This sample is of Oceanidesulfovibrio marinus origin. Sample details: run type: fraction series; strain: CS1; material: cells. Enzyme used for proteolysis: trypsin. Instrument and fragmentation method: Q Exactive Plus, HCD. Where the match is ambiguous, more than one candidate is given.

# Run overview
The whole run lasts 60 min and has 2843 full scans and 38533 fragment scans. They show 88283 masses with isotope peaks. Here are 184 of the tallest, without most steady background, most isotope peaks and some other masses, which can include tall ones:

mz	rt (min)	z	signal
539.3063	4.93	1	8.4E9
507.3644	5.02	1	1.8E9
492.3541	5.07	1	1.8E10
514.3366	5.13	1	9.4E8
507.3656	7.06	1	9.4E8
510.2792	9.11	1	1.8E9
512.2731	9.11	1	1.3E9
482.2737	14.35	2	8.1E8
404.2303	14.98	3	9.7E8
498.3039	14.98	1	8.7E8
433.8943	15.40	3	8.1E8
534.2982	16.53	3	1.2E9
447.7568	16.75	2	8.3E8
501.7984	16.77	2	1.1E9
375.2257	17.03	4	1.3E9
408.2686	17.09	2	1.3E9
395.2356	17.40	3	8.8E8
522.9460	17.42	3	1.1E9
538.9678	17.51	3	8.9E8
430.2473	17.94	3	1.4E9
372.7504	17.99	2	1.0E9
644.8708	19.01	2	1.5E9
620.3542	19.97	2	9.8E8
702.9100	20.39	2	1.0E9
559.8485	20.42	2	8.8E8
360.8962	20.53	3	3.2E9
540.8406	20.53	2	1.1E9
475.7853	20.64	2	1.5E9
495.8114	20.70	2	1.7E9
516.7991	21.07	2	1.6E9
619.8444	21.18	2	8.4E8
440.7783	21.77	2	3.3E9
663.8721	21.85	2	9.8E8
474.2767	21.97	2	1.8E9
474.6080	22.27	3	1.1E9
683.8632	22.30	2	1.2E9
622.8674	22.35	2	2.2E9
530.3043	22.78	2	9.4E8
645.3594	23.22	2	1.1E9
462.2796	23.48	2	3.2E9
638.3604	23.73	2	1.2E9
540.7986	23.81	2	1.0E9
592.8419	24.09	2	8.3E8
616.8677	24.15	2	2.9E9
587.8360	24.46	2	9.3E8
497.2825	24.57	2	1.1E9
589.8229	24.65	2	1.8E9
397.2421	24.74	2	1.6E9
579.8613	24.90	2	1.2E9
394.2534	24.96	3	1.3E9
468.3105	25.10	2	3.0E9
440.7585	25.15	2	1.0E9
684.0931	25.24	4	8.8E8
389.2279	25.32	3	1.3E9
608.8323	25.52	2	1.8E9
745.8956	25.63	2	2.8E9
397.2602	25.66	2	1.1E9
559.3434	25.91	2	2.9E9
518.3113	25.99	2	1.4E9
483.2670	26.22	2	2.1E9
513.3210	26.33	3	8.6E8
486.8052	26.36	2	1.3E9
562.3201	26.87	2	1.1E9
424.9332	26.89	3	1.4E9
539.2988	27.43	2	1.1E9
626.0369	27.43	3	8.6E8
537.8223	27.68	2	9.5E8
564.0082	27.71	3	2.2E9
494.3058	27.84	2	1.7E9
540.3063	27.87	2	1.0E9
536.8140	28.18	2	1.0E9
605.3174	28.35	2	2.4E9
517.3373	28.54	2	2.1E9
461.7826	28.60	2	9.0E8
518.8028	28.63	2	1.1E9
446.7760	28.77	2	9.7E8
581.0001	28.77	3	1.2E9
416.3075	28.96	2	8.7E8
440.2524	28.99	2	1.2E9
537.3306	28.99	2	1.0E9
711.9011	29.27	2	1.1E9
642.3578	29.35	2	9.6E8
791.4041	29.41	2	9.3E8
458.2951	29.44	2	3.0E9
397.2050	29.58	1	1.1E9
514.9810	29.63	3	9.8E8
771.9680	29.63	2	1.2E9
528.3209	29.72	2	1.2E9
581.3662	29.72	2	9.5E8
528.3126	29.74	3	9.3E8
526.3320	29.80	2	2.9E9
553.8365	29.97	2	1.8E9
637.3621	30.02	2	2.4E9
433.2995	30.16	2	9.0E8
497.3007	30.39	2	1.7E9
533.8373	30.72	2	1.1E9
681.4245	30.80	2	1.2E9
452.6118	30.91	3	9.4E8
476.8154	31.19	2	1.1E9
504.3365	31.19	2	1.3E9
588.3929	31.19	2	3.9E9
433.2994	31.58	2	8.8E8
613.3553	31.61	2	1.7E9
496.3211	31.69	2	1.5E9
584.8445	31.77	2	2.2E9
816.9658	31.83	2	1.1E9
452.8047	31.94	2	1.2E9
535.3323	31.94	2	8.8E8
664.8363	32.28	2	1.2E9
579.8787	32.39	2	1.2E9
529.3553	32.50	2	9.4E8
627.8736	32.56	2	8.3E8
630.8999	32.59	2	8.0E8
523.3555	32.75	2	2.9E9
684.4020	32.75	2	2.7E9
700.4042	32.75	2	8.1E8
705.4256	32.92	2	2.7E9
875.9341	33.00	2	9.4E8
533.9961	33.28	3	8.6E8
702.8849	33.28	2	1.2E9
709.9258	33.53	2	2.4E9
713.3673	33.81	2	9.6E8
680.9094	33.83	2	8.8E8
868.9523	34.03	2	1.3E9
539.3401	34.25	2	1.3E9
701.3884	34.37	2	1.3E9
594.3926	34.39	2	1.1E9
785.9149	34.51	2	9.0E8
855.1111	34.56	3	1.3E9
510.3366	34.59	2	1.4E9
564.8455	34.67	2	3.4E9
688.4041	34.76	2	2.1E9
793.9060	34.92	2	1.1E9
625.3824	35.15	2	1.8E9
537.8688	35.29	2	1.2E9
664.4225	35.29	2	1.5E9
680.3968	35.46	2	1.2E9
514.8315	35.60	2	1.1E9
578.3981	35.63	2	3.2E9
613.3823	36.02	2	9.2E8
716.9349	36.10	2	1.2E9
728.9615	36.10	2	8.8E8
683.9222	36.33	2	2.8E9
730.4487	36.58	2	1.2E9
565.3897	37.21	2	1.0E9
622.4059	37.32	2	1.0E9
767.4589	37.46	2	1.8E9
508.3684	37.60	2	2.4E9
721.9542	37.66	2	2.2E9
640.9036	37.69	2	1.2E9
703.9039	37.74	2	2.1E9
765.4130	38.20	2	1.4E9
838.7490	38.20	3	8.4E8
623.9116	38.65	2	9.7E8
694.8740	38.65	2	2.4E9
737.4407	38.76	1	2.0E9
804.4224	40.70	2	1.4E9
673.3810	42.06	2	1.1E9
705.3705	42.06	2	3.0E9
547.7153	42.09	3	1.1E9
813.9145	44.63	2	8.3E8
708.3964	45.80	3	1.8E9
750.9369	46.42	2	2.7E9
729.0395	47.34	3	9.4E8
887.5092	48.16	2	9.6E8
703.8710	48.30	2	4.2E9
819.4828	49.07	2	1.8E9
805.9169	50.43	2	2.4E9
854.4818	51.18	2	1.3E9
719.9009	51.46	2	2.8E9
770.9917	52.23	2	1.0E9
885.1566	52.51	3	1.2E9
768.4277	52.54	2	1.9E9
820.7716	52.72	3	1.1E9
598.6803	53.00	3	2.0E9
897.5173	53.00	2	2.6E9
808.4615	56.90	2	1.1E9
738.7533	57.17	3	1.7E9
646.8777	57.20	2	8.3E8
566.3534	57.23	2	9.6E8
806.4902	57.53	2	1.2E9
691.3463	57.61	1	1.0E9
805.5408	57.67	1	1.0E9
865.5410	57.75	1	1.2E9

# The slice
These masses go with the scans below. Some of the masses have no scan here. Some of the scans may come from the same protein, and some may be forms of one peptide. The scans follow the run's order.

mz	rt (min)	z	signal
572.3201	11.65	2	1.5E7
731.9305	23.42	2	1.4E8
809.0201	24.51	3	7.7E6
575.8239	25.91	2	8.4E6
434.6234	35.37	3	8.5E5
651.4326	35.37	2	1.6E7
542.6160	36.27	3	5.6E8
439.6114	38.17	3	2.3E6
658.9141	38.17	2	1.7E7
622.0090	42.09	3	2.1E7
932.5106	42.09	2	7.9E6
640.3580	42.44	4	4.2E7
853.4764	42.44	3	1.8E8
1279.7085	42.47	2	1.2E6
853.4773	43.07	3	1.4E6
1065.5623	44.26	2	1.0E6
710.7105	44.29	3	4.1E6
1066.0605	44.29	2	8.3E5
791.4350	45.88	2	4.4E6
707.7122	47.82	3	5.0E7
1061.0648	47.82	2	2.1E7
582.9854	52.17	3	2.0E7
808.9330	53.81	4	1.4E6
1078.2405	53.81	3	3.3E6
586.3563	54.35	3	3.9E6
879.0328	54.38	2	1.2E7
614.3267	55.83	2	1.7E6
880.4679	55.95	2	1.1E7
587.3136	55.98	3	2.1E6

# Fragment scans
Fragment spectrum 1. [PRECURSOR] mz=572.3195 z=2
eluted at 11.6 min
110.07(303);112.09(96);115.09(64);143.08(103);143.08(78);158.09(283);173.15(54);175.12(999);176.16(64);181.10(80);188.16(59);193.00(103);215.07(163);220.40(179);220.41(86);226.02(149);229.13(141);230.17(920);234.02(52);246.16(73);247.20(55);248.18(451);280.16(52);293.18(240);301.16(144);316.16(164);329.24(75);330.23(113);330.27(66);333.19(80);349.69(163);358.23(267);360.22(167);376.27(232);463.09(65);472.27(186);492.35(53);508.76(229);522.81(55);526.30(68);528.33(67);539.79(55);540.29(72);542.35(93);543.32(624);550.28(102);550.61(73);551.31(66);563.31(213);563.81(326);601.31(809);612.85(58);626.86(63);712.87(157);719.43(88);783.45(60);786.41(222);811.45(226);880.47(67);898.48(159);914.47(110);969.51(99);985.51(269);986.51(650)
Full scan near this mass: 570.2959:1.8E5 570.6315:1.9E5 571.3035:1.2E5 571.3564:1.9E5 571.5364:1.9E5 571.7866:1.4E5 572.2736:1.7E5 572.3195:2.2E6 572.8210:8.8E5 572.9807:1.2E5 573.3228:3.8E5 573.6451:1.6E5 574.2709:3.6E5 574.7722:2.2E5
Match: (tmt)-QNEPLSAR (prob. 99%)
From: M1 family metallopeptidase (E8L03_09470, A0ABX6NEV9)
Peak assignments:
112.09	R-NH3 immonium
158.09	y1-NH3
175.12	y1
229.13	y2-NH3
230.17	tag ion
246.16	y2
316.16	y3-NH3
330.23	a1
333.19	y3
358.23	b1
472.27	b2
526.30	y5-NH3
543.32	y5
563.31	parent-H2O(2+)
563.81	parent-NH3(2+)
601.31	b3
783.45	a5
786.41	y7
811.45	b5
880.47	b6-H2O
898.48	b6
969.51	b7

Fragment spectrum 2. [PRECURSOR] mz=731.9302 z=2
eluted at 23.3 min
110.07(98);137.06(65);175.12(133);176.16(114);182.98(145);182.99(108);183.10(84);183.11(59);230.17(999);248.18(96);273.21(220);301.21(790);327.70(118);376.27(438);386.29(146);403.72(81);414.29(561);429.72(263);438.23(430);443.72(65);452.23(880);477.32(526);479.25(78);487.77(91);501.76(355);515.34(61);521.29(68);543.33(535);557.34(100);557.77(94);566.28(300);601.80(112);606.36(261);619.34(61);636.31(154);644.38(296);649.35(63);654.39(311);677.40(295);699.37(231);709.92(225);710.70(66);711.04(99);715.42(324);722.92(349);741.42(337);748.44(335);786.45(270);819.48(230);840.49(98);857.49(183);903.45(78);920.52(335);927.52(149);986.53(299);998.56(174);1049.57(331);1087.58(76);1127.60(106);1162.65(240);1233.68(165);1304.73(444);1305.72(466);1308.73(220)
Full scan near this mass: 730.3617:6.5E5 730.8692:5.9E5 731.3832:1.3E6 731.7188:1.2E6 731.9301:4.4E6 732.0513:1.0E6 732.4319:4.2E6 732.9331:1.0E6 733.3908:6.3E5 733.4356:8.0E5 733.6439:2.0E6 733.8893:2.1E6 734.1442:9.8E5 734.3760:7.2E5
Match: (tmt)-AIETAAAETK(tmt) (prob. 99%)
From: Hydrogenase (DQK91_21735, A0A6P1ZDL0)
Peak assignments:
230.17	tag ion
273.21	a1
301.21	b1
376.27	y1
386.29	a2
414.29	b2
477.32	y2
515.34	a3
543.33	b3
606.36	y3
644.38	b4
677.40	y4
715.42	b5
722.92	parent-H2O(2+)
748.44	y5
786.45	b6
819.48	y6
857.49	b7
920.52	y7
986.53	b8
1049.57	y8
1087.58	b9
1162.65	y9

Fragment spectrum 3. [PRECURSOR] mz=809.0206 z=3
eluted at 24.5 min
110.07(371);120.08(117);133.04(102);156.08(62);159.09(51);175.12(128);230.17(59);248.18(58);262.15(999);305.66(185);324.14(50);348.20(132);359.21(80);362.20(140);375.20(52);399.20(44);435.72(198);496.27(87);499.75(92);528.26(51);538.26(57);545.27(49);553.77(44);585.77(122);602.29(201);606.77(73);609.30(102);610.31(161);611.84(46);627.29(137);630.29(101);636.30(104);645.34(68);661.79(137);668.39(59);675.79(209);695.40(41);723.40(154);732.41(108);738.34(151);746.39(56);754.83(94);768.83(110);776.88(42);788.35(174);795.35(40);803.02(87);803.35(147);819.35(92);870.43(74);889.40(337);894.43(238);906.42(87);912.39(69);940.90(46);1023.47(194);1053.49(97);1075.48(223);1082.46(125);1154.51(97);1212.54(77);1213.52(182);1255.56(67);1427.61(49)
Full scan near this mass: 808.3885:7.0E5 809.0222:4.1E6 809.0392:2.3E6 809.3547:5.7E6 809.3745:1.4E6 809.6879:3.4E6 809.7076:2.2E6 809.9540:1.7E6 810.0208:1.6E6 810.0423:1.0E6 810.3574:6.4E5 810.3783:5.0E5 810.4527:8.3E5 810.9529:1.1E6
Match: (tmt)-ETANTC(cam)FC(cam)HWTGEGPADSR (prob. 99%)
From: Hydrogenase (DQK91_21735, A0A6P1ZDL0)
Peak assignments:
110.07	H immonium
120.08	F immonium
133.04	C(cam) immonium
159.09	W immonium
175.12	y1
230.17	tag ion
262.15	y2
324.14	internal HW
359.21	b1
545.27	y5
602.29	y6
606.77	y11(2+)
645.34	b4
675.79	b9(2+)
746.39	b5
768.83	b10(2+)
788.35	y8
803.02	parent-H2O(3+)
803.35	parent-NH3(3+)
819.35	b11(2+)
889.40	y9
906.42	b6
912.39	b13(2+)
940.90	b14(2+)
1053.49	b7
1075.48	y10
1082.46	b17(2+)
1212.54	y11
1213.52	b8

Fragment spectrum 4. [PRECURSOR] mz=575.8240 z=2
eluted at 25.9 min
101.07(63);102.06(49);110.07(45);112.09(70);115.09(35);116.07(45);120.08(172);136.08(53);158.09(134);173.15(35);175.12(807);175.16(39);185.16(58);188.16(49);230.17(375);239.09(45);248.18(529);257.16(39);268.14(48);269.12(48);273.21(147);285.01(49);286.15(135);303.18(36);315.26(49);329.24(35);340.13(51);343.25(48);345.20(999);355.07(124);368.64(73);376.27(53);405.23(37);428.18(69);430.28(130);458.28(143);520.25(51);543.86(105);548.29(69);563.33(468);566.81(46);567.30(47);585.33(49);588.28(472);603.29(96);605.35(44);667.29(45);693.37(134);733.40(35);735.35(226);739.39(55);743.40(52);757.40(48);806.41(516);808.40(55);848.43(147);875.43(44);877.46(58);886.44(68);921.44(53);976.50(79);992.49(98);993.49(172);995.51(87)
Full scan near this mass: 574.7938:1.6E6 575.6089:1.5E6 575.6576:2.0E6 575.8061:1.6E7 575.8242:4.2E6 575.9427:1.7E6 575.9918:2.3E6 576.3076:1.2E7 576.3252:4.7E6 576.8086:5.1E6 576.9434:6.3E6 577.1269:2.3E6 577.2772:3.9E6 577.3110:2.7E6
Match: (tmt)-LN(deam)FQGSVR (prob. 99%)
From: Polymer-forming cytoskeletal protein (DQK91_04625, A0A6P1ZJQ1)
Peak assignments:
101.07	Q immonium
112.09	R-NH3 immonium
120.08	F immonium
158.09	y1-NH3
175.12	y1
230.17	tag ion
257.16	y2-NH3
315.26	a1
343.25	b1
430.28	a2
458.28	b2
566.81	parent-H2O(2+)
567.30	parent-NH3(2+)
605.35	b3
693.37	y6
733.40	b4
877.46	b6

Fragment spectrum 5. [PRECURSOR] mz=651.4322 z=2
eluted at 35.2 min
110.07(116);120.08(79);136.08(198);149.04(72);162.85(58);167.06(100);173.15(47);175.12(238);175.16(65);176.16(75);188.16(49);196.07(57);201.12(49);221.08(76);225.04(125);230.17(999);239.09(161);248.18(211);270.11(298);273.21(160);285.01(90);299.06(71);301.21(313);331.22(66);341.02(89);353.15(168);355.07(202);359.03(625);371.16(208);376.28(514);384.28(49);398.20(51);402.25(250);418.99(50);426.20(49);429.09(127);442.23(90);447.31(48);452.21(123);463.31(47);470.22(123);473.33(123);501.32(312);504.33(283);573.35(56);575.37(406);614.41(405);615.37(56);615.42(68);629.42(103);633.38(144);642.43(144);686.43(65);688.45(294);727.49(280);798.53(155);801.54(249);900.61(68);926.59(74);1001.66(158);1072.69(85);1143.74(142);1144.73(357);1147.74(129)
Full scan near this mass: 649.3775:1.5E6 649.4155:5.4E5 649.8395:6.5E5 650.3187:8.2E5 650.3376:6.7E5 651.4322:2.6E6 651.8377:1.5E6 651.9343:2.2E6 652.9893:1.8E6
Match: (tmt)-ATVLLAQK(tmt) (prob. 99%)
From: M1 family metallopeptidase (E8L03_09470, A0ABX6NEV9)
Peak assignments:
230.17	tag ion
273.21	a1
301.21	b1
376.28	y1
402.25	b2
473.33	a3
501.32	b3
504.33	y2
575.37	y3
614.41	b4
642.43	parent-H2O(2+)
688.45	y4
727.49	b5
798.53	b6
801.54	y5
900.61	y6
926.59	b7
1001.66	y7

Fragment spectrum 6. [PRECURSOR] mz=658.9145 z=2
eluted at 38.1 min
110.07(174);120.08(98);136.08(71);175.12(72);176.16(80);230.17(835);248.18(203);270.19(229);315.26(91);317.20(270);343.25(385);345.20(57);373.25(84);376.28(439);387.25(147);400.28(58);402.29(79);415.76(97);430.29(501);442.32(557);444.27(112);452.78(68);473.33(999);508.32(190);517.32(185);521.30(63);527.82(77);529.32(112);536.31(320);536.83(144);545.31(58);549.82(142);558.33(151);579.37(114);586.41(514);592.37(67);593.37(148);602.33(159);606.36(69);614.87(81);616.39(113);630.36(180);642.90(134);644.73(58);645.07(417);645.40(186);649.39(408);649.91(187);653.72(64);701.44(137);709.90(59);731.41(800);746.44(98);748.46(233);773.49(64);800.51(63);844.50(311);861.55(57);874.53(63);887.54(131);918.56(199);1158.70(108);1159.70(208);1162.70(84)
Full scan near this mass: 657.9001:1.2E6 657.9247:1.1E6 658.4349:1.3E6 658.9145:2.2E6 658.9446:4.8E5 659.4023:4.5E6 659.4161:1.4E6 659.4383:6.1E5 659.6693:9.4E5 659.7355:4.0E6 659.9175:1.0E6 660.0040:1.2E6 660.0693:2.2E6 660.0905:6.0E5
Match: (tmt)-SLSVDIPK(tmt) (prob. 99%)
From: M1 family metallopeptidase (E8L03_09470, A0ABX6NEV9)
Peak assignments:
230.17	tag ion
317.20	b1
376.28	y1
402.29	a2
430.29	b2
444.27	y6(2+)
473.33	y2
517.32	b3
586.41	y3
616.39	b4
649.91	parent-H2O(2+)
701.44	y4
731.41	b5
800.51	y5
844.50	b6
887.54	y6

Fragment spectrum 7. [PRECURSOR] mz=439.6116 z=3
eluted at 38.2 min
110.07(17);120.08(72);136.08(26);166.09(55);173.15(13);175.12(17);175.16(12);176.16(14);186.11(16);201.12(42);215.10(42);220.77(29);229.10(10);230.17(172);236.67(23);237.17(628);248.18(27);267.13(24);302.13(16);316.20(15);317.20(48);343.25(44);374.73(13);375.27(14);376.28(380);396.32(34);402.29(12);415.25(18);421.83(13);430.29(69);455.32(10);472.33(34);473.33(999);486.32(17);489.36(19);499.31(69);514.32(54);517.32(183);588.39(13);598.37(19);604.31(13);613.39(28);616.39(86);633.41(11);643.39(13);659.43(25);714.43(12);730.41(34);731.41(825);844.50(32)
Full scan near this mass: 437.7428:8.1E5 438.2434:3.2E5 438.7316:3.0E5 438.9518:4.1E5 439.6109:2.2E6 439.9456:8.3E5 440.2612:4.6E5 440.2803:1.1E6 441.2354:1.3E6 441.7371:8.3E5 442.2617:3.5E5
Same neutral mass as scan 6, at another charge and at about the same time. The peaks in common include that scan's b1, b2, b3, b4, b5, b6, y1 and y2.
Match: (tmt)-SLSVDIPK(tmt) (prob. 99%)
From: M1 family metallopeptidase (E8L03_09470, A0ABX6NEV9)
Peak assignments:
201.12	internal LS
215.10	internal VD
230.17	tag ion
237.17	y2(2+)
302.13	internal SVD
317.20	b1
376.28	y1
402.29	a2
430.29	b2
455.32	y2-H2O
473.33	y2
499.31	b3-H2O
517.32	b3
588.39	a4
598.37	b4-H2O
616.39	b4
731.41	b5
844.50	b6

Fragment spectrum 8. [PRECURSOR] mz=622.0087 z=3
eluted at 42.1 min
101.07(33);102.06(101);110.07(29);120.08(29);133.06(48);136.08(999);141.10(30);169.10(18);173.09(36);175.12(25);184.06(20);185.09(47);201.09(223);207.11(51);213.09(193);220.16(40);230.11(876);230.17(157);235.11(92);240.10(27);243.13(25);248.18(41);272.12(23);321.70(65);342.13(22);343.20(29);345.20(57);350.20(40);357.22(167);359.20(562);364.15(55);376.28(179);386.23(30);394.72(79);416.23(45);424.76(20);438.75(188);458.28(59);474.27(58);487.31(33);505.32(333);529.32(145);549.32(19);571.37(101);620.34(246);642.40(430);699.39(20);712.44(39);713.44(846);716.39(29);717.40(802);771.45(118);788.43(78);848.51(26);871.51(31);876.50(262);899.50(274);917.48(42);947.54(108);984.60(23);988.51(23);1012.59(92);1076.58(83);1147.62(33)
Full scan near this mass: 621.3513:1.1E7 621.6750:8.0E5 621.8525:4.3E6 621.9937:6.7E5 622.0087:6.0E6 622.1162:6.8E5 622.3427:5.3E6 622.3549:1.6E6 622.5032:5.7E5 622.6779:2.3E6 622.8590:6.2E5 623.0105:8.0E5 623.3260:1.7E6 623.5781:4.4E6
Match: (tmt)-DILAAYAEAPDEK(tmt) (prob. 99%)
From: Lysine--tRNA ligase (lysS, A0ABX6NL36)
Peak assignments:
102.06	E immonium
136.08	Y immonium
141.10	internal AP-CO
169.10	internal AP
173.09	internal AE-CO
185.09	internal PD-CO
201.09	internal AE
207.11	internal AY-CO
213.09	internal PD
230.17	tag ion
235.11	internal AY
272.12	internal AEA
342.13	internal PDE
345.20	b1
350.20	y4-H2O(2+)
359.20	y4(2+)
364.15	internal YAE
376.28	y1
394.72	y5(2+)
458.28	b2
487.31	y2-H2O
505.32	y2
571.37	b3
620.34	y3
642.40	b4
699.39	y4-H2O
713.44	b5
717.40	y4
788.43	y5
848.51	a6
876.50	b6
917.48	y6
947.54	b7
988.51	y7
1076.58	b8
1147.62	b9

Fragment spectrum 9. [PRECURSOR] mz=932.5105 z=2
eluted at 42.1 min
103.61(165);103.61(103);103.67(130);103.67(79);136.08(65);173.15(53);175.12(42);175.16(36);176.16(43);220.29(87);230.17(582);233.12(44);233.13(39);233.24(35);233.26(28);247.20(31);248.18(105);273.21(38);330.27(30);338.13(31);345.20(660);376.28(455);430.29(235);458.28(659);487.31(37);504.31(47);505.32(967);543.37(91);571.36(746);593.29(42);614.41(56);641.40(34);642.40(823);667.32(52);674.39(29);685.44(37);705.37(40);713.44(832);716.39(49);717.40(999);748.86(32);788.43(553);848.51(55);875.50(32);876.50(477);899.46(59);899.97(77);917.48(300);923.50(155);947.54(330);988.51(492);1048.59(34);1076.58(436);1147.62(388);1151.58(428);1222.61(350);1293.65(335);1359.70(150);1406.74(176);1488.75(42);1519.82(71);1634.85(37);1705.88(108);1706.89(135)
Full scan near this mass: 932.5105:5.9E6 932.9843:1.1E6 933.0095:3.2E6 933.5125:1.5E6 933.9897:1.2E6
The same neutral mass as scan 8, at another charge and at about the same time. Shared peaks include that scan's b8, b9, y1, y2, y4, y5, y6 and y7.
Match: (tmt)-DILAAYAEAPDEK(tmt) (prob. 99%)
From: Lysine--tRNA ligase (lysS, A0ABX6NL36)
Peak assignments:
136.08	Y immonium
230.17	tag ion
345.20	b1
376.28	y1
430.29	a2
458.28	b2
487.31	y2-H2O
505.32	y2
543.37	a3
571.36	b3
614.41	a4
642.40	b4
685.44	a5
713.44	b5
717.40	y4
788.43	y5
848.51	a6
876.50	b6
899.46	y6-H2O
917.48	y6
923.50	parent-H2O(2+)
947.54	b7
988.51	y7
1048.59	a8
1076.58	b8
1147.62	b9
1151.58	y8
1222.61	y9
1293.65	y10
1359.70	b11
1406.74	y11
1488.75	b12
1519.82	y12

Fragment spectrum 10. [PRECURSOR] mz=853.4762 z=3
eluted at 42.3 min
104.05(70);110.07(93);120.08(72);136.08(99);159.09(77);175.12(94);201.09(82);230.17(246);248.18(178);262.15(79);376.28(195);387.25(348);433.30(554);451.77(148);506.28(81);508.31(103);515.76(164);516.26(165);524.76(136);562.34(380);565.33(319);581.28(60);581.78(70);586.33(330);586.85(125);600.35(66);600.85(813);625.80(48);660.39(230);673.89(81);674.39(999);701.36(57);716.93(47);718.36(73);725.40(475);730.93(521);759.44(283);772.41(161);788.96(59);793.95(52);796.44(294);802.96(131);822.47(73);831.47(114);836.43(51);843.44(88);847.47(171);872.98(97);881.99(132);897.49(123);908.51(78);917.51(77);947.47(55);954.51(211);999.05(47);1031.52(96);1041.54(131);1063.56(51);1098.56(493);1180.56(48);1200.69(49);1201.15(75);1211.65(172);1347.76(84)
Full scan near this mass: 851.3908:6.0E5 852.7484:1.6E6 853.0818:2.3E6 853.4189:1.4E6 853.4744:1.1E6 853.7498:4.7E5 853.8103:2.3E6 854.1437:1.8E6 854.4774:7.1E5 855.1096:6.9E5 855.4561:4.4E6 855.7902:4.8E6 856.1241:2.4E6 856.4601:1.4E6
Match: (tmt)-AK(tmt)DEINAFLGSGTAYEGK(tmt) (prob. 99%)
From: Polymer-forming cytoskeletal protein (DQK91_04625, A0A6P1ZJQ1)
Peak assignments:
120.08	F immonium
136.08	Y immonium
230.17	tag ion
376.28	y1
387.25	b3(2+)
433.30	y2
451.77	b4(2+)
508.31	b5(2+)
562.34	y3
565.33	b6(2+)
600.85	b7(2+)
674.39	b8(2+)
725.40	y4
730.93	b9(2+)
759.44	b10(2+)
793.95	b11-H2O(2+)
796.44	y5
802.96	b11(2+)
822.47	b12-H2O(2+)
831.47	b12(2+)
847.47	parent-H2O(3+)
872.98	b13-H2O(2+)
881.99	b13(2+)
897.49	y6
908.51	b14-H2O(2+)
917.51	b14(2+)
954.51	y7
999.05	b15(2+)
1041.54	y8
1063.56	b16(2+)
1098.56	y9
1200.69	b7
1211.65	y10
1347.76	b8

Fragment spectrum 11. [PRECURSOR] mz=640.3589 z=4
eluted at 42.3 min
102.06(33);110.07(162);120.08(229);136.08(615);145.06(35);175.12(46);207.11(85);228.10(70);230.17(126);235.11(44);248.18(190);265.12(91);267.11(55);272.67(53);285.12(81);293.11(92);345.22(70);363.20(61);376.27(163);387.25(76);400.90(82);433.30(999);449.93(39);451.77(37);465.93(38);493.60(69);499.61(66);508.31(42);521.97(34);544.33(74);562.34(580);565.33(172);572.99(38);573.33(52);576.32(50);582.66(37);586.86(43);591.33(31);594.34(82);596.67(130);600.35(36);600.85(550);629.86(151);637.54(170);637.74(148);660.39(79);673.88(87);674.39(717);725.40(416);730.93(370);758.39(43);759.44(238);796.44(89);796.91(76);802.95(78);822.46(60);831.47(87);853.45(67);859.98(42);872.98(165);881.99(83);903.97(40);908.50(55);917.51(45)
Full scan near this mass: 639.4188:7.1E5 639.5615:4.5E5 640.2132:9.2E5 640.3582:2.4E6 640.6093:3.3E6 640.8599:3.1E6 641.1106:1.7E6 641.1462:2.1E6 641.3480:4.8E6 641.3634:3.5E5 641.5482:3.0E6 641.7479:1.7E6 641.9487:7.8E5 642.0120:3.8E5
The same neutral mass as scan 10, in a different charge state and at about the same time. Recurring here: scan 10's b12(2+), b13(2+), b14(2+), y1, y2, y3, y4 and y5.
Match: (tmt)-AK(tmt)DEINAFLGSGTAYEGK(tmt) (prob. 99%)
From: Polymer-forming cytoskeletal protein (DQK91_04625, A0A6P1ZJQ1)
Peak assignments:
102.06	E immonium
120.08	F immonium
136.08	Y immonium
145.06	internal GS
207.11	internal AY-CO
230.17	tag ion
235.11	internal AY
265.12	internal YE-CO
272.67	y3-H2O(2+)
293.11	internal YE
363.20	y4(2+)
376.27	y1
387.25	b3(2+)
433.30	y2
451.77	b4(2+)
508.31	b5(2+)
544.33	y3-H2O
562.34	y3
565.33	b6(2+)
600.85	b7(2+)
674.39	b8(2+)
725.40	y4
730.93	b9(2+)
759.44	b10(2+)
796.44	y5
802.95	b11(2+)
822.46	b12-H2O(2+)
831.47	b12(2+)
872.98	b13-H2O(2+)
881.99	b13(2+)
908.50	b14-H2O(2+)
917.51	b14(2+)

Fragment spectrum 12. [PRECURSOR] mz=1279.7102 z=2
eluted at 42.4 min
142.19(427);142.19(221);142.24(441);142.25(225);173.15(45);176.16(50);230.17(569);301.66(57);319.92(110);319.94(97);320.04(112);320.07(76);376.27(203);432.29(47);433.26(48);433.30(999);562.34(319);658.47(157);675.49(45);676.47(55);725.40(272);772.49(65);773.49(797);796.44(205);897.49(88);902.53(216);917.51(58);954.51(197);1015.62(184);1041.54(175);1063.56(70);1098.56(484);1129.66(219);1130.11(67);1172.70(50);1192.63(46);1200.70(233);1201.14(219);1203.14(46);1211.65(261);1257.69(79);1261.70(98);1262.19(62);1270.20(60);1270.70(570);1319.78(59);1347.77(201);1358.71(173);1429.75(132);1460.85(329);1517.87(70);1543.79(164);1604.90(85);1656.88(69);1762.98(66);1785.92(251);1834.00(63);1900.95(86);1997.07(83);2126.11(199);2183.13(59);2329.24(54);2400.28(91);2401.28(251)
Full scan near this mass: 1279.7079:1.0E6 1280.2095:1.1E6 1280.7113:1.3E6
The same neutral mass as scan 11, in a different charge state and at about the same time. Recurring here: that scan's b14(2+), y1, y2, y3, y4 and y5.
Match: (tmt)-AK(tmt)DEINAFLGSGTAYEGK(tmt) (prob. 99%)
From: Polymer-forming cytoskeletal protein (DQK91_04625, A0A6P1ZJQ1)
Peak assignments:
230.17	tag ion
376.27	y1
433.30	y2
562.34	y3
658.47	b2
725.40	y4
773.49	b3
796.44	y5
897.49	y6
902.53	b4
917.51	b14(2+)
954.51	y7
1015.62	b5
1041.54	y8
1063.56	b16(2+)
1098.56	y9
1129.66	b6
1172.70	a7
1200.70	b7
1211.65	y10
1270.70	parent-H2O(2+)
1319.78	a8
1347.77	b8
1358.71	y11
1429.75	y12
1460.85	b9
1517.87	b10
1543.79	y13
1604.90	b11
1656.88	y14
1762.98	b13
1785.92	y15
1834.00	b14
1900.95	y16
1997.07	b15
2126.11	b16
2183.13	b17

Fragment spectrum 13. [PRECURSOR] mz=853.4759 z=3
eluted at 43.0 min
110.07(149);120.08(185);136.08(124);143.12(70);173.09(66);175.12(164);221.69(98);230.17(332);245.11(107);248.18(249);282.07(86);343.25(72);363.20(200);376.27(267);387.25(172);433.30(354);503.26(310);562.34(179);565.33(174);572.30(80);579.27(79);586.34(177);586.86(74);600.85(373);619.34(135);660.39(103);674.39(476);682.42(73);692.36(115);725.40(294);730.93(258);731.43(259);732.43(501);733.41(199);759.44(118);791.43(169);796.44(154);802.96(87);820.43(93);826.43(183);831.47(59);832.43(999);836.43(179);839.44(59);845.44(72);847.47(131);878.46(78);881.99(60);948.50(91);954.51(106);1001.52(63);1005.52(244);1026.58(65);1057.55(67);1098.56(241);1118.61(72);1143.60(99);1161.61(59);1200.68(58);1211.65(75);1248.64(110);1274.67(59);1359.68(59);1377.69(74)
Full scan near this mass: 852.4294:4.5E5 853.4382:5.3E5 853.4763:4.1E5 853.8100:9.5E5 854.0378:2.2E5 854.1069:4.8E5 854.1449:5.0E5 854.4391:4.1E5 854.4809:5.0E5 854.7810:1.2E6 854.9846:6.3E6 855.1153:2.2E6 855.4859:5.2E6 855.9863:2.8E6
The same neutral mass as scan 12, at another charge. Recurring here: that scan's y1, y2, y3, y4, y5, y7, y9 and y10.
Match: (tmt)-AK(tmt)DEINAFLGSGTAYEGK(tmt) (prob. 99%)
From: Polymer-forming cytoskeletal protein (DQK91_04625, A0A6P1ZJQ1)
Peak assignments:
120.08	F immonium
136.08	Y immonium
230.17	tag ion
376.27	y1
387.25	b3(2+)
433.30	y2
562.34	y3
565.33	b6(2+)
600.85	b7(2+)
674.39	b8(2+)
725.40	y4
730.93	b9(2+)
731.43	b9(2+) M+1
759.44	b10(2+)
796.44	y5
802.96	b11(2+)
820.43	y14-NH3(2+)
831.47	b12(2+)
847.47	parent-H2O(3+)
881.99	b13(2+)
954.51	y7
1098.56	y9
1211.65	y10

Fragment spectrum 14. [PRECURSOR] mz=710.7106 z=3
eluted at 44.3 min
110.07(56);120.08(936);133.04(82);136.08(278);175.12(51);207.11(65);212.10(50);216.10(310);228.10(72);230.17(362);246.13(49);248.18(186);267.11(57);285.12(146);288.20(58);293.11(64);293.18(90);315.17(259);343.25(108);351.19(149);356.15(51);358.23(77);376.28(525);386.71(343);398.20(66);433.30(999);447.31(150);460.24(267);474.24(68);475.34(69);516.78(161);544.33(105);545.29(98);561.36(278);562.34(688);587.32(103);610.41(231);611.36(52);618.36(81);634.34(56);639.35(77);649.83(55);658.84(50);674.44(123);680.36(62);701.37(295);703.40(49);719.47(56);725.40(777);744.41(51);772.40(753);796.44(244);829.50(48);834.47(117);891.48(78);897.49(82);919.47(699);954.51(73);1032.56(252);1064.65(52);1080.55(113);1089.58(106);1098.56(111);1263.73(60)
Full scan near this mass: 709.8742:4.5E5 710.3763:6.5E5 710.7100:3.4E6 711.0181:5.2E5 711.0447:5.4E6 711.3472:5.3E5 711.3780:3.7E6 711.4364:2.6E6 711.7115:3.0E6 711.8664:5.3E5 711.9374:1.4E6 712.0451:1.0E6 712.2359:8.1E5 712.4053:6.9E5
Against scan 12, the neutral mass is about 428.30 Da lighter. The peaks in common include scan 12's y1, y2, y3, y4, y5, y6, y7 and y9. Moved by the same mass: scan 12's b4 to 474.24 (b2 here), b5 to 587.32 (b3 here), b6 to 701.37 (b4 here), b7 to 772.40 (b5 here), b8 to 919.47 (b6 here).
Match: (tmt)-DEINAFLGSGTAYEGK(tmt) (prob. 99%)
From: Polymer-forming cytoskeletal protein (DQK91_04625, A0A6P1ZJQ1)
Peak assignments:
120.08	F immonium
136.08	Y immonium
230.17	tag ion
293.11	internal YE
315.17	internal LGSG
376.28	y1
433.30	y2
474.24	b2
544.33	y3-H2O
562.34	y3
587.32	b3
701.37	b4
725.40	y4
744.41	a5
772.40	b5
796.44	y5
891.48	a6
897.49	y6
919.47	b6
954.51	y7
1032.56	b7
1080.55	y9-H2O
1089.58	b8
1098.56	y9

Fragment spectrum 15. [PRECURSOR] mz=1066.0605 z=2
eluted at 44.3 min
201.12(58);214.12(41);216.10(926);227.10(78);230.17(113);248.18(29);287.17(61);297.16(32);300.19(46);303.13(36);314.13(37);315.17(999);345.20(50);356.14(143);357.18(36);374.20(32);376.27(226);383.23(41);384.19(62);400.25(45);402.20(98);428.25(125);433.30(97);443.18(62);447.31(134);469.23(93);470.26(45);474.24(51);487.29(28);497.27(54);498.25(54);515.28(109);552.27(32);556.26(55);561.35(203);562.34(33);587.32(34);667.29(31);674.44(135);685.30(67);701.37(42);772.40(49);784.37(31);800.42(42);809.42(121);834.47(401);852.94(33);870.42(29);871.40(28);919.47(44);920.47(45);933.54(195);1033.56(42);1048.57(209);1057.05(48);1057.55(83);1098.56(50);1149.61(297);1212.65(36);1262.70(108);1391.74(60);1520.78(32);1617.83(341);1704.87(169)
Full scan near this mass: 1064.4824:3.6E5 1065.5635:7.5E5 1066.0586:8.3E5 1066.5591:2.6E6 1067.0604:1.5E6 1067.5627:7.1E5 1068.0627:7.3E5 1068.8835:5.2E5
Match: (tmt)-DEINAFLGSGTAYEGK(tmt) with an M+1 precursor (prob. 90%)
From: Polymer-forming cytoskeletal protein (DQK91_04625, A0A6P1ZJQ1)
Peak assignments:
230.17	tag ion
345.20	b1
376.27	y1
433.30	y2
474.24	b2
587.32	b3
701.37	b4
772.40	b5
919.47	b6
920.47	b6 M+1
1057.05	parent-NH3(2+)
1057.55	parent-NH3(2+) M+1
1098.56	y9

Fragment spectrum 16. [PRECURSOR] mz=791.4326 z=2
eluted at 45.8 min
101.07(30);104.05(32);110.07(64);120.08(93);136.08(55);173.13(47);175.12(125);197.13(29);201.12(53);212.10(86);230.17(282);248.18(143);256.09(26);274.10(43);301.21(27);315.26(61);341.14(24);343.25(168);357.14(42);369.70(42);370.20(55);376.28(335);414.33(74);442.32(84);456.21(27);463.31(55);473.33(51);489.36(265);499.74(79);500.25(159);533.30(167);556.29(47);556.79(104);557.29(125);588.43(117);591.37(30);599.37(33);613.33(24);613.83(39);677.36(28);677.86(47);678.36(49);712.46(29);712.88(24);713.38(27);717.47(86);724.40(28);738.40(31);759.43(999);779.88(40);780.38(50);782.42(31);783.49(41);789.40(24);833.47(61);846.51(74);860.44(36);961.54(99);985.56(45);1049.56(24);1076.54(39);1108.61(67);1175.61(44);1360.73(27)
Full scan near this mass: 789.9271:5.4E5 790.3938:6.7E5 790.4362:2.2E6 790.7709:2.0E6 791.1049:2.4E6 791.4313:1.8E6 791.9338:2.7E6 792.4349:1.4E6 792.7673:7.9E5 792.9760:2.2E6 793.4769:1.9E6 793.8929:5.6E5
Match: (tmt)-LVM(ox)LMTDSASIR (prob. 65%); alternatively (tmt)-LVMLM(ox)TDSASIR (prob. 25%)
From: Lysine--tRNA ligase (lysS, A0ABX6NL36)
Peak assignments under the best match:
104.05	M immonium
175.12	y1
230.17	tag ion
315.26	a1
343.25	b1
414.33	a2
442.32	b2
533.30	y5
759.43	parent-CH4SO(2+)
985.56	b7-CH4SO
1049.56	b7
1076.54	y10-CH4SO
1175.61	y11-CH4SO

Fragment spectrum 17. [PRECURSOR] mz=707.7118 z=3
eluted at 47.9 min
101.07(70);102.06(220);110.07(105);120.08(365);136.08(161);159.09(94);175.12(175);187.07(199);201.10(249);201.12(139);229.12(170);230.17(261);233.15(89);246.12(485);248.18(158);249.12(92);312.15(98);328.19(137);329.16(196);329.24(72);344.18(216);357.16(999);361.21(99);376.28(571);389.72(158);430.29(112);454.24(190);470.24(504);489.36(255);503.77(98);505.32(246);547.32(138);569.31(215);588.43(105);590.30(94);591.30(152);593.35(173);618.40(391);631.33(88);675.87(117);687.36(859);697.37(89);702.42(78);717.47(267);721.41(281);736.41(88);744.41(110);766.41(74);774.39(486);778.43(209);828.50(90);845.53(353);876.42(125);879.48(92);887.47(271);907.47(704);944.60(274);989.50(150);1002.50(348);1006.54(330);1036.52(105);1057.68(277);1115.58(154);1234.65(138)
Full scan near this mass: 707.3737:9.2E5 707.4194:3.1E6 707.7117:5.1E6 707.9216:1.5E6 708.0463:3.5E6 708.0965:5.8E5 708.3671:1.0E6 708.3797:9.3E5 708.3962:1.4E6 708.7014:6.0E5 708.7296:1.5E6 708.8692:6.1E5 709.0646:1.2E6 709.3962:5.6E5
Match: (tmt)-VTYQGEVIDLSPGAWTR (prob. 99%)
From: Lysine--tRNA ligase (lysS, A0ABX6NL36)
Peak assignments:
101.07	Q immonium
102.06	E immonium
136.08	Y immonium
159.09	W immonium
175.12	y1
230.17	tag ion
328.19	internal VID
329.24	b1
344.18	y6(2+)
430.29	b2
590.30	y5
593.35	b3
687.36	y6
721.41	b4
774.39	y7
778.43	b5
879.48	a6
887.47	y8
907.47	b6
1002.50	y9
1006.54	b7
1115.58	y10
1234.65	b9

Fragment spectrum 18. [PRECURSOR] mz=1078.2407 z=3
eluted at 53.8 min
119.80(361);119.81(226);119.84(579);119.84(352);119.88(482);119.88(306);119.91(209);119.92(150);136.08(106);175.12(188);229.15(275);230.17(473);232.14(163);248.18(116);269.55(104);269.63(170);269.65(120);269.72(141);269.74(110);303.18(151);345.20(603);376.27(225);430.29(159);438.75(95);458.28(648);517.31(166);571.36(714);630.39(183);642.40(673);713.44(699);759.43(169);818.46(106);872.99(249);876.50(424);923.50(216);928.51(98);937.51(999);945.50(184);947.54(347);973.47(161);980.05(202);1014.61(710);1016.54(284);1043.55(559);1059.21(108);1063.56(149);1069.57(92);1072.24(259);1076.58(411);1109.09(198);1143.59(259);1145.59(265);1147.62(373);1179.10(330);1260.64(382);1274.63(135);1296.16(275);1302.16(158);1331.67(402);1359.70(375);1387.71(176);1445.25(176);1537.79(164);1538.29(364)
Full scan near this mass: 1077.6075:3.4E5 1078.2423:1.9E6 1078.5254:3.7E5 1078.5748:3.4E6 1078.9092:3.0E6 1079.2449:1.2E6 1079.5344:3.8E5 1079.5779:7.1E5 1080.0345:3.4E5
Relative to scan 9, this peptide measures about 1368.69 Da heavier. Shared peaks include scan 9's b3, b4, b5, b6, b7, b8, b9 and b11.
Match: (tmt)-DILAAYAEAPDEK(tmt)LEEAGEEITLAGR (prob. 99%)
From: Lysine--tRNA ligase (lysS, A0ABX6NL36)
Peak assignments:
136.08	Y immonium
175.12	y1
230.17	tag ion
232.14	y2
303.18	y3
345.20	b1
430.29	a2
458.28	b2
517.31	y5
571.36	b3
630.39	y6
642.40	b4
713.44	b5
759.43	y7
872.99	y14(2+)
876.50	b6
923.50	b13(2+)
928.51	y15-H2O(2+)
937.51	y15(2+)
945.50	y9
947.54	b7
980.05	b14(2+)
1016.54	y10
1043.55	y17(2+)
1072.24	parent-H2O(3+)
1076.58	b8
1109.09	b16(2+)
1143.59	y19(2+)
1145.59	y11
1147.62	b9
1179.10	y20(2+)
1260.64	y21(2+)
1274.63	y12
1296.16	y22(2+)
1302.16	b20(2+)
1331.67	y23(2+)
1359.70	b11
1387.71	y13

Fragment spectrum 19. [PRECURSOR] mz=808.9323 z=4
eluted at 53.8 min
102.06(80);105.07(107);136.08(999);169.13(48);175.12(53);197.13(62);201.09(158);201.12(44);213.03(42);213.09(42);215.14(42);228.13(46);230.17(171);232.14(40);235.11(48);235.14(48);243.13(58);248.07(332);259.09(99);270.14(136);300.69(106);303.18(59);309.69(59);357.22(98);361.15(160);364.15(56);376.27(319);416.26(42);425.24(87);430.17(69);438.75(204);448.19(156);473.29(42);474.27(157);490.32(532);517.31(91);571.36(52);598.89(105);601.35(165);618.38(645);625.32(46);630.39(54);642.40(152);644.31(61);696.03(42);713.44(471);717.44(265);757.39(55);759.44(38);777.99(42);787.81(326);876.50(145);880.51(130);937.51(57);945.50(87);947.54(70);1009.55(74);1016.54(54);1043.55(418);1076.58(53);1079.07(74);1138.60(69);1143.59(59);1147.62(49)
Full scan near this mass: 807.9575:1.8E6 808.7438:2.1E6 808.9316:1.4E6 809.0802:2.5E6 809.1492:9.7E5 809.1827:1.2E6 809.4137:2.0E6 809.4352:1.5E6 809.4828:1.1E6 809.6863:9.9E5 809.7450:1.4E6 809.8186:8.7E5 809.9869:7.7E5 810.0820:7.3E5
The same neutral mass as scan 18, in a different charge state and at about the same time. Shared peaks include that scan's y5, y6, y7, y9, y10, y15(2+), y17(2+) and y19(2+).
Match: (tmt)-DILAAYAEAPDEK(tmt)LEEAGEEITLAGR (prob. 99%)
From: Lysine--tRNA ligase (lysS, A0ABX6NL36)
Peak assignments:
102.06	E immonium
136.08	Y immonium
175.12	y1
230.17	tag ion
232.14	y2
303.18	y3
364.15	internal YAE
416.26	y4
517.31	y5
571.36	b3
630.39	y6
642.40	b4
696.03	y17(3+)
713.44	b5
759.44	y7
876.50	b6
937.51	y15(2+)
945.50	y9
947.54	b7
1016.54	y10
1043.55	y17(2+)
1076.58	b8
1079.07	y18(2+)
1143.59	y19(2+)
1147.62	b9

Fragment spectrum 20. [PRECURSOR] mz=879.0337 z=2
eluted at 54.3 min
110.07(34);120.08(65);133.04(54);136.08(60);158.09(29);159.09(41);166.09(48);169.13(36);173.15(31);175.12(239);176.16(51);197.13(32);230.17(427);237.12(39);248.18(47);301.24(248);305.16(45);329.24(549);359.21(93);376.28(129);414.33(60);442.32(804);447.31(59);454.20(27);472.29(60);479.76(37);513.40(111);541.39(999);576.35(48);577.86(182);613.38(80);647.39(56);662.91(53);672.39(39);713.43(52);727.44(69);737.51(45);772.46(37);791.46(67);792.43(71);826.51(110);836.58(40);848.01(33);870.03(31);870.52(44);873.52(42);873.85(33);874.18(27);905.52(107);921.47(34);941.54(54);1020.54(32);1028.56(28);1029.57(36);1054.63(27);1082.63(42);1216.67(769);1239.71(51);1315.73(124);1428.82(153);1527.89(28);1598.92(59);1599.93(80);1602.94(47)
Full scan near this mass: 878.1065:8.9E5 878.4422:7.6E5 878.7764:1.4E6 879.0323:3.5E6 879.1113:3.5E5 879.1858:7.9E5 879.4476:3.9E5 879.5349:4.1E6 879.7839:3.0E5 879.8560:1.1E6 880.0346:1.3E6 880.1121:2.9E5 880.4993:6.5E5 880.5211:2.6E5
Match: (tmt)-VLVPVVENGSIVFR (prob. 99%)
From: Hydrogenase (DQK91_21735, A0A6P1ZDL0)
Peak assignments:
120.08	F immonium
158.09	y1-NH3
169.13	internal VP-CO
175.12	y1
197.13	internal VP
230.17	tag ion
301.24	a1
305.16	y2-NH3
329.24	b1
414.33	a2
442.32	b2
513.40	a3
541.39	b3
737.51	b5
792.43	y7
836.58	b6
870.03	parent-H2O(2+)
870.52	parent-NH3(2+)
921.47	y8
1020.54	y9
1216.67	y11
1315.73	y12
1428.82	y13

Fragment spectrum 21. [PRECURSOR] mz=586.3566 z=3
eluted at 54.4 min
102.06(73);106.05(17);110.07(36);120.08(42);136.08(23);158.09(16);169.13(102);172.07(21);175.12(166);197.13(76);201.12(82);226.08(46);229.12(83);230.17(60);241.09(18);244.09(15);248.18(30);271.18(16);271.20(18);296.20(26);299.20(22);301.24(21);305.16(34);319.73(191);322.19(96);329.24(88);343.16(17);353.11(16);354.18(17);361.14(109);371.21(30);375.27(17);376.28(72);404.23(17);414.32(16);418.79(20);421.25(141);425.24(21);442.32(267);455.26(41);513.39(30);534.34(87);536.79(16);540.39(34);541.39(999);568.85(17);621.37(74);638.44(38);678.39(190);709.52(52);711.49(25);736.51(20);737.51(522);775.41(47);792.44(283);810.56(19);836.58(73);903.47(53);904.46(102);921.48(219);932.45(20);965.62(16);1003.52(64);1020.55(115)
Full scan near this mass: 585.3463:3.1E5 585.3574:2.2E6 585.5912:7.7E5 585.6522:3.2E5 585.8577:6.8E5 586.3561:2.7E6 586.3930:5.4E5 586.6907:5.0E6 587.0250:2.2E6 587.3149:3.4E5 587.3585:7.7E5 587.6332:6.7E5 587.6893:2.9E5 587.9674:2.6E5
Same neutral mass as scan 20, at another charge and at about the same time. Shared peaks include that scan's b2, b3, b5, b6, y1, y7, y8 and y9.
Match: (tmt)-VLVPVVENGSIVFR (prob. 99%)
From: Hydrogenase (DQK91_21735, A0A6P1ZDL0)
Peak assignments:
102.06	E immonium
120.08	F immonium
158.09	y1-NH3
169.13	internal VP-CO
172.07	internal NG
175.12	y1
197.13	internal VP
201.12	internal SI
226.08	internal EN-H2O
229.12	internal VE
230.17	tag ion
244.09	internal EN
296.20	internal VPV
301.24	a1
305.16	y2-NH3
322.19	y2
329.24	b1
343.16	internal VEN
404.23	y3-NH3
414.32	a2
421.25	y3
425.24	internal PVVE
442.32	b2
513.39	a3
534.34	y4
541.39	b3
621.37	y5
638.44	b4
678.39	y6
709.52	a5
737.51	b5
775.41	y7-NH3
792.44	y7
836.58	b6
903.47	y8-H2O
904.46	y8-NH3
921.48	y8
965.62	b7
1003.52	y9-NH3
1020.55	y9

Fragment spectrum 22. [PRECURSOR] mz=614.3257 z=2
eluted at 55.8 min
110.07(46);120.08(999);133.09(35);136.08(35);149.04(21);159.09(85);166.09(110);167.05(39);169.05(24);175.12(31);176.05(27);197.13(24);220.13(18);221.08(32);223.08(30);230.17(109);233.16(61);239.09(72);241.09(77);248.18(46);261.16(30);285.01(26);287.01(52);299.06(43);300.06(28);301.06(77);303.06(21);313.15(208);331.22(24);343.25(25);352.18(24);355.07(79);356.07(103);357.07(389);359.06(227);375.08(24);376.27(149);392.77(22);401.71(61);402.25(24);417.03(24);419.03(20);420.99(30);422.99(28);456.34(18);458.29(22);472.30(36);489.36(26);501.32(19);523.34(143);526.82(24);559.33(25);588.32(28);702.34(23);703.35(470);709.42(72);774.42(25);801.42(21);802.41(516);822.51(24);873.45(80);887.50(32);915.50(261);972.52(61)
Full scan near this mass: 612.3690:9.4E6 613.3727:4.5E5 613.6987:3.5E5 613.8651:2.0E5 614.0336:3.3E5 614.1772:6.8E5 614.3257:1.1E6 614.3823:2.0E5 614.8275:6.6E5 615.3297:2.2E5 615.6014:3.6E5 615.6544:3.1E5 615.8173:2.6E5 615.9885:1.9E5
Match: (tmt)-TAGEDVLFF (prob. 99%)
From: M1 family metallopeptidase (E8L03_09470, A0ABX6NEV9)
Peak assignments:
120.08	F immonium
166.09	y1
230.17	tag ion
233.16	internal LF-CO
261.16	internal LF
313.15	y2
331.22	b1
402.25	b2
588.32	b4
703.35	b5
774.42	a6
802.41	b6
887.50	a7
915.50	b7

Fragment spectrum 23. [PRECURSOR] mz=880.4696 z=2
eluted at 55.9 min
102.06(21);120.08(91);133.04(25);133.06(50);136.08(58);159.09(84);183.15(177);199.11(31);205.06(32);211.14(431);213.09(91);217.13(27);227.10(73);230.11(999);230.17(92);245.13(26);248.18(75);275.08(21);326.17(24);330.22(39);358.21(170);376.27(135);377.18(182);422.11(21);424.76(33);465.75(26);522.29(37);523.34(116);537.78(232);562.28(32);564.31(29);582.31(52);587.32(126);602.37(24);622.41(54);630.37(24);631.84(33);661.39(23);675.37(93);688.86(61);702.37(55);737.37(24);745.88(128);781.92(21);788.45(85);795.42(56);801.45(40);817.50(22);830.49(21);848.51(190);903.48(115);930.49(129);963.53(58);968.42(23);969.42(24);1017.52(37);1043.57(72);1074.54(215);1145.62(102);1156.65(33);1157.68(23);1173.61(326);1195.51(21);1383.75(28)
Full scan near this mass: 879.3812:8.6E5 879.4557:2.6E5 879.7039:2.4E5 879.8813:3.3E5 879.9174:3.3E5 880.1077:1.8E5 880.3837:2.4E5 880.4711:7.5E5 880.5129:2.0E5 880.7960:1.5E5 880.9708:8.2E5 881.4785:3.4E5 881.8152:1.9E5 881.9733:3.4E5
Match: (tmt)-AC(cam)TLLDNGVPLFPN (prob. 99%)
From: Lysine--tRNA ligase (lysS, A0ABX6NL36)
Peak assignments:
120.08	F immonium
133.04	C(cam) immonium
133.06	y1
183.15	internal PL-CO
211.14	internal PL
213.09	y2-NH3
217.13	internal FP-CO
230.11	y2
230.17	tag ion
245.13	internal FP
358.21	internal PLF
377.18	y3
562.28	b3
587.32	y5
675.37	b4
788.45	b5
903.48	b6
1017.52	b7
1074.54	b8
1145.62	a9
1173.61	b9
1383.75	b11

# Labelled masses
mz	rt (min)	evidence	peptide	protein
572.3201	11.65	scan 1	(tmt)-QNEPLSAR	M1 family metallopeptidase (A0ABX6NEV9)
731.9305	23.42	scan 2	(tmt)-AIETAAAETK(tmt)	Hydrogenase (A0A6P1ZDL0)
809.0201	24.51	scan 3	(tmt)-ETANTC(cam)FC(cam)HWTGEGPADSR	Hydrogenase (A0A6P1ZDL0)
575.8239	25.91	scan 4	(tmt)-LN(deam)FQGSVR	Polymer-forming cytoskeletal protein (A0A6P1ZJQ1)
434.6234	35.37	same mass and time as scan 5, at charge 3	(tmt)-ATVLLAQK(tmt)	M1 family metallopeptidase (A0ABX6NEV9)
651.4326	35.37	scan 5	(tmt)-ATVLLAQK(tmt)	M1 family metallopeptidase (A0ABX6NEV9)
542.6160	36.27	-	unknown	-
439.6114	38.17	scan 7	(tmt)-SLSVDIPK(tmt)	M1 family metallopeptidase (A0ABX6NEV9)
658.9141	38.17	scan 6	(tmt)-SLSVDIPK(tmt)	M1 family metallopeptidase (A0ABX6NEV9)
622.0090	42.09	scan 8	(tmt)-DILAAYAEAPDEK(tmt)	lysS
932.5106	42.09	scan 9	(tmt)-DILAAYAEAPDEK(tmt)	lysS
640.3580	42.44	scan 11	(tmt)-AK(tmt)DEINAFLGSGTAYEGK(tmt)	Polymer-forming cytoskeletal protein (A0A6P1ZJQ1)
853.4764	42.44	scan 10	(tmt)-AK(tmt)DEINAFLGSGTAYEGK(tmt)	Polymer-forming cytoskeletal protein (A0A6P1ZJQ1)
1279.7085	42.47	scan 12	(tmt)-AK(tmt)DEINAFLGSGTAYEGK(tmt)	Polymer-forming cytoskeletal protein (A0A6P1ZJQ1)
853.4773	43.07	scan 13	(tmt)-AK(tmt)DEINAFLGSGTAYEGK(tmt)	Polymer-forming cytoskeletal protein (A0A6P1ZJQ1)
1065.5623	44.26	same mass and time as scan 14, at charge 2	(tmt)-DEINAFLGSGTAYEGK(tmt)	Polymer-forming cytoskeletal protein (A0A6P1ZJQ1)
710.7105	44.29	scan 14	(tmt)-DEINAFLGSGTAYEGK(tmt)	Polymer-forming cytoskeletal protein (A0A6P1ZJQ1)
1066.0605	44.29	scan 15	(tmt)-DEINAFLGSGTAYEGK(tmt) with an M+1 precursor	Polymer-forming cytoskeletal protein (A0A6P1ZJQ1)
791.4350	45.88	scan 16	(tmt)-LVM(ox)LMTDSASIR (site uncertain)	lysS
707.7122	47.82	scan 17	(tmt)-VTYQGEVIDLSPGAWTR	lysS
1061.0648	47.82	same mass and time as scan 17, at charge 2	(tmt)-VTYQGEVIDLSPGAWTR	lysS
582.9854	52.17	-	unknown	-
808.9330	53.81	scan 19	(tmt)-DILAAYAEAPDEK(tmt)LEEAGEEITLAGR	lysS
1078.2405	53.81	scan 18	(tmt)-DILAAYAEAPDEK(tmt)LEEAGEEITLAGR	lysS
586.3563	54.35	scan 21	(tmt)-VLVPVVENGSIVFR	Hydrogenase (A0A6P1ZDL0)
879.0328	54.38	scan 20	(tmt)-VLVPVVENGSIVFR	Hydrogenase (A0A6P1ZDL0)
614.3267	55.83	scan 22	(tmt)-TAGEDVLFF	M1 family metallopeptidase (A0ABX6NEV9)
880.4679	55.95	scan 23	(tmt)-AC(cam)TLLDNGVPLFPN	lysS
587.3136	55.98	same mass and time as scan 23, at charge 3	(tmt)-AC(cam)TLLDNGVPLFPN	lysS

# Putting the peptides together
- Scans 1, 5, 6, 7 and 22: 4 peptides of M1 family metallopeptidase (E8L03_09470, A0ABX6NEV9). These scans cover residues 69-76, 97-104, 230-237 and 589-597 of its 715 residues.
- Scans 2, 3, 20 and 21: 3 peptides of Hydrogenase (DQK91_21735, A0A6P1ZDL0). These scans cover residues 24-37, 138-156 and 341-350 of its 352 residues.
- Scans 4, 10, 11, 12, 13, 14 and 15: 3 peptides of Polymer-forming cytoskeletal protein (DQK91_04625, A0A6P1ZJQ1). These scans cover residues 2-27 of its 145 residues.
- Scans 8, 9, 16, 17, 18, 19 and 23: 5 peptides of Lysine--tRNA ligase (lysS, A0ABX6NL36). These scans cover residues 22-35, 45-70, 307-323 and 478-489 of its 503 residues.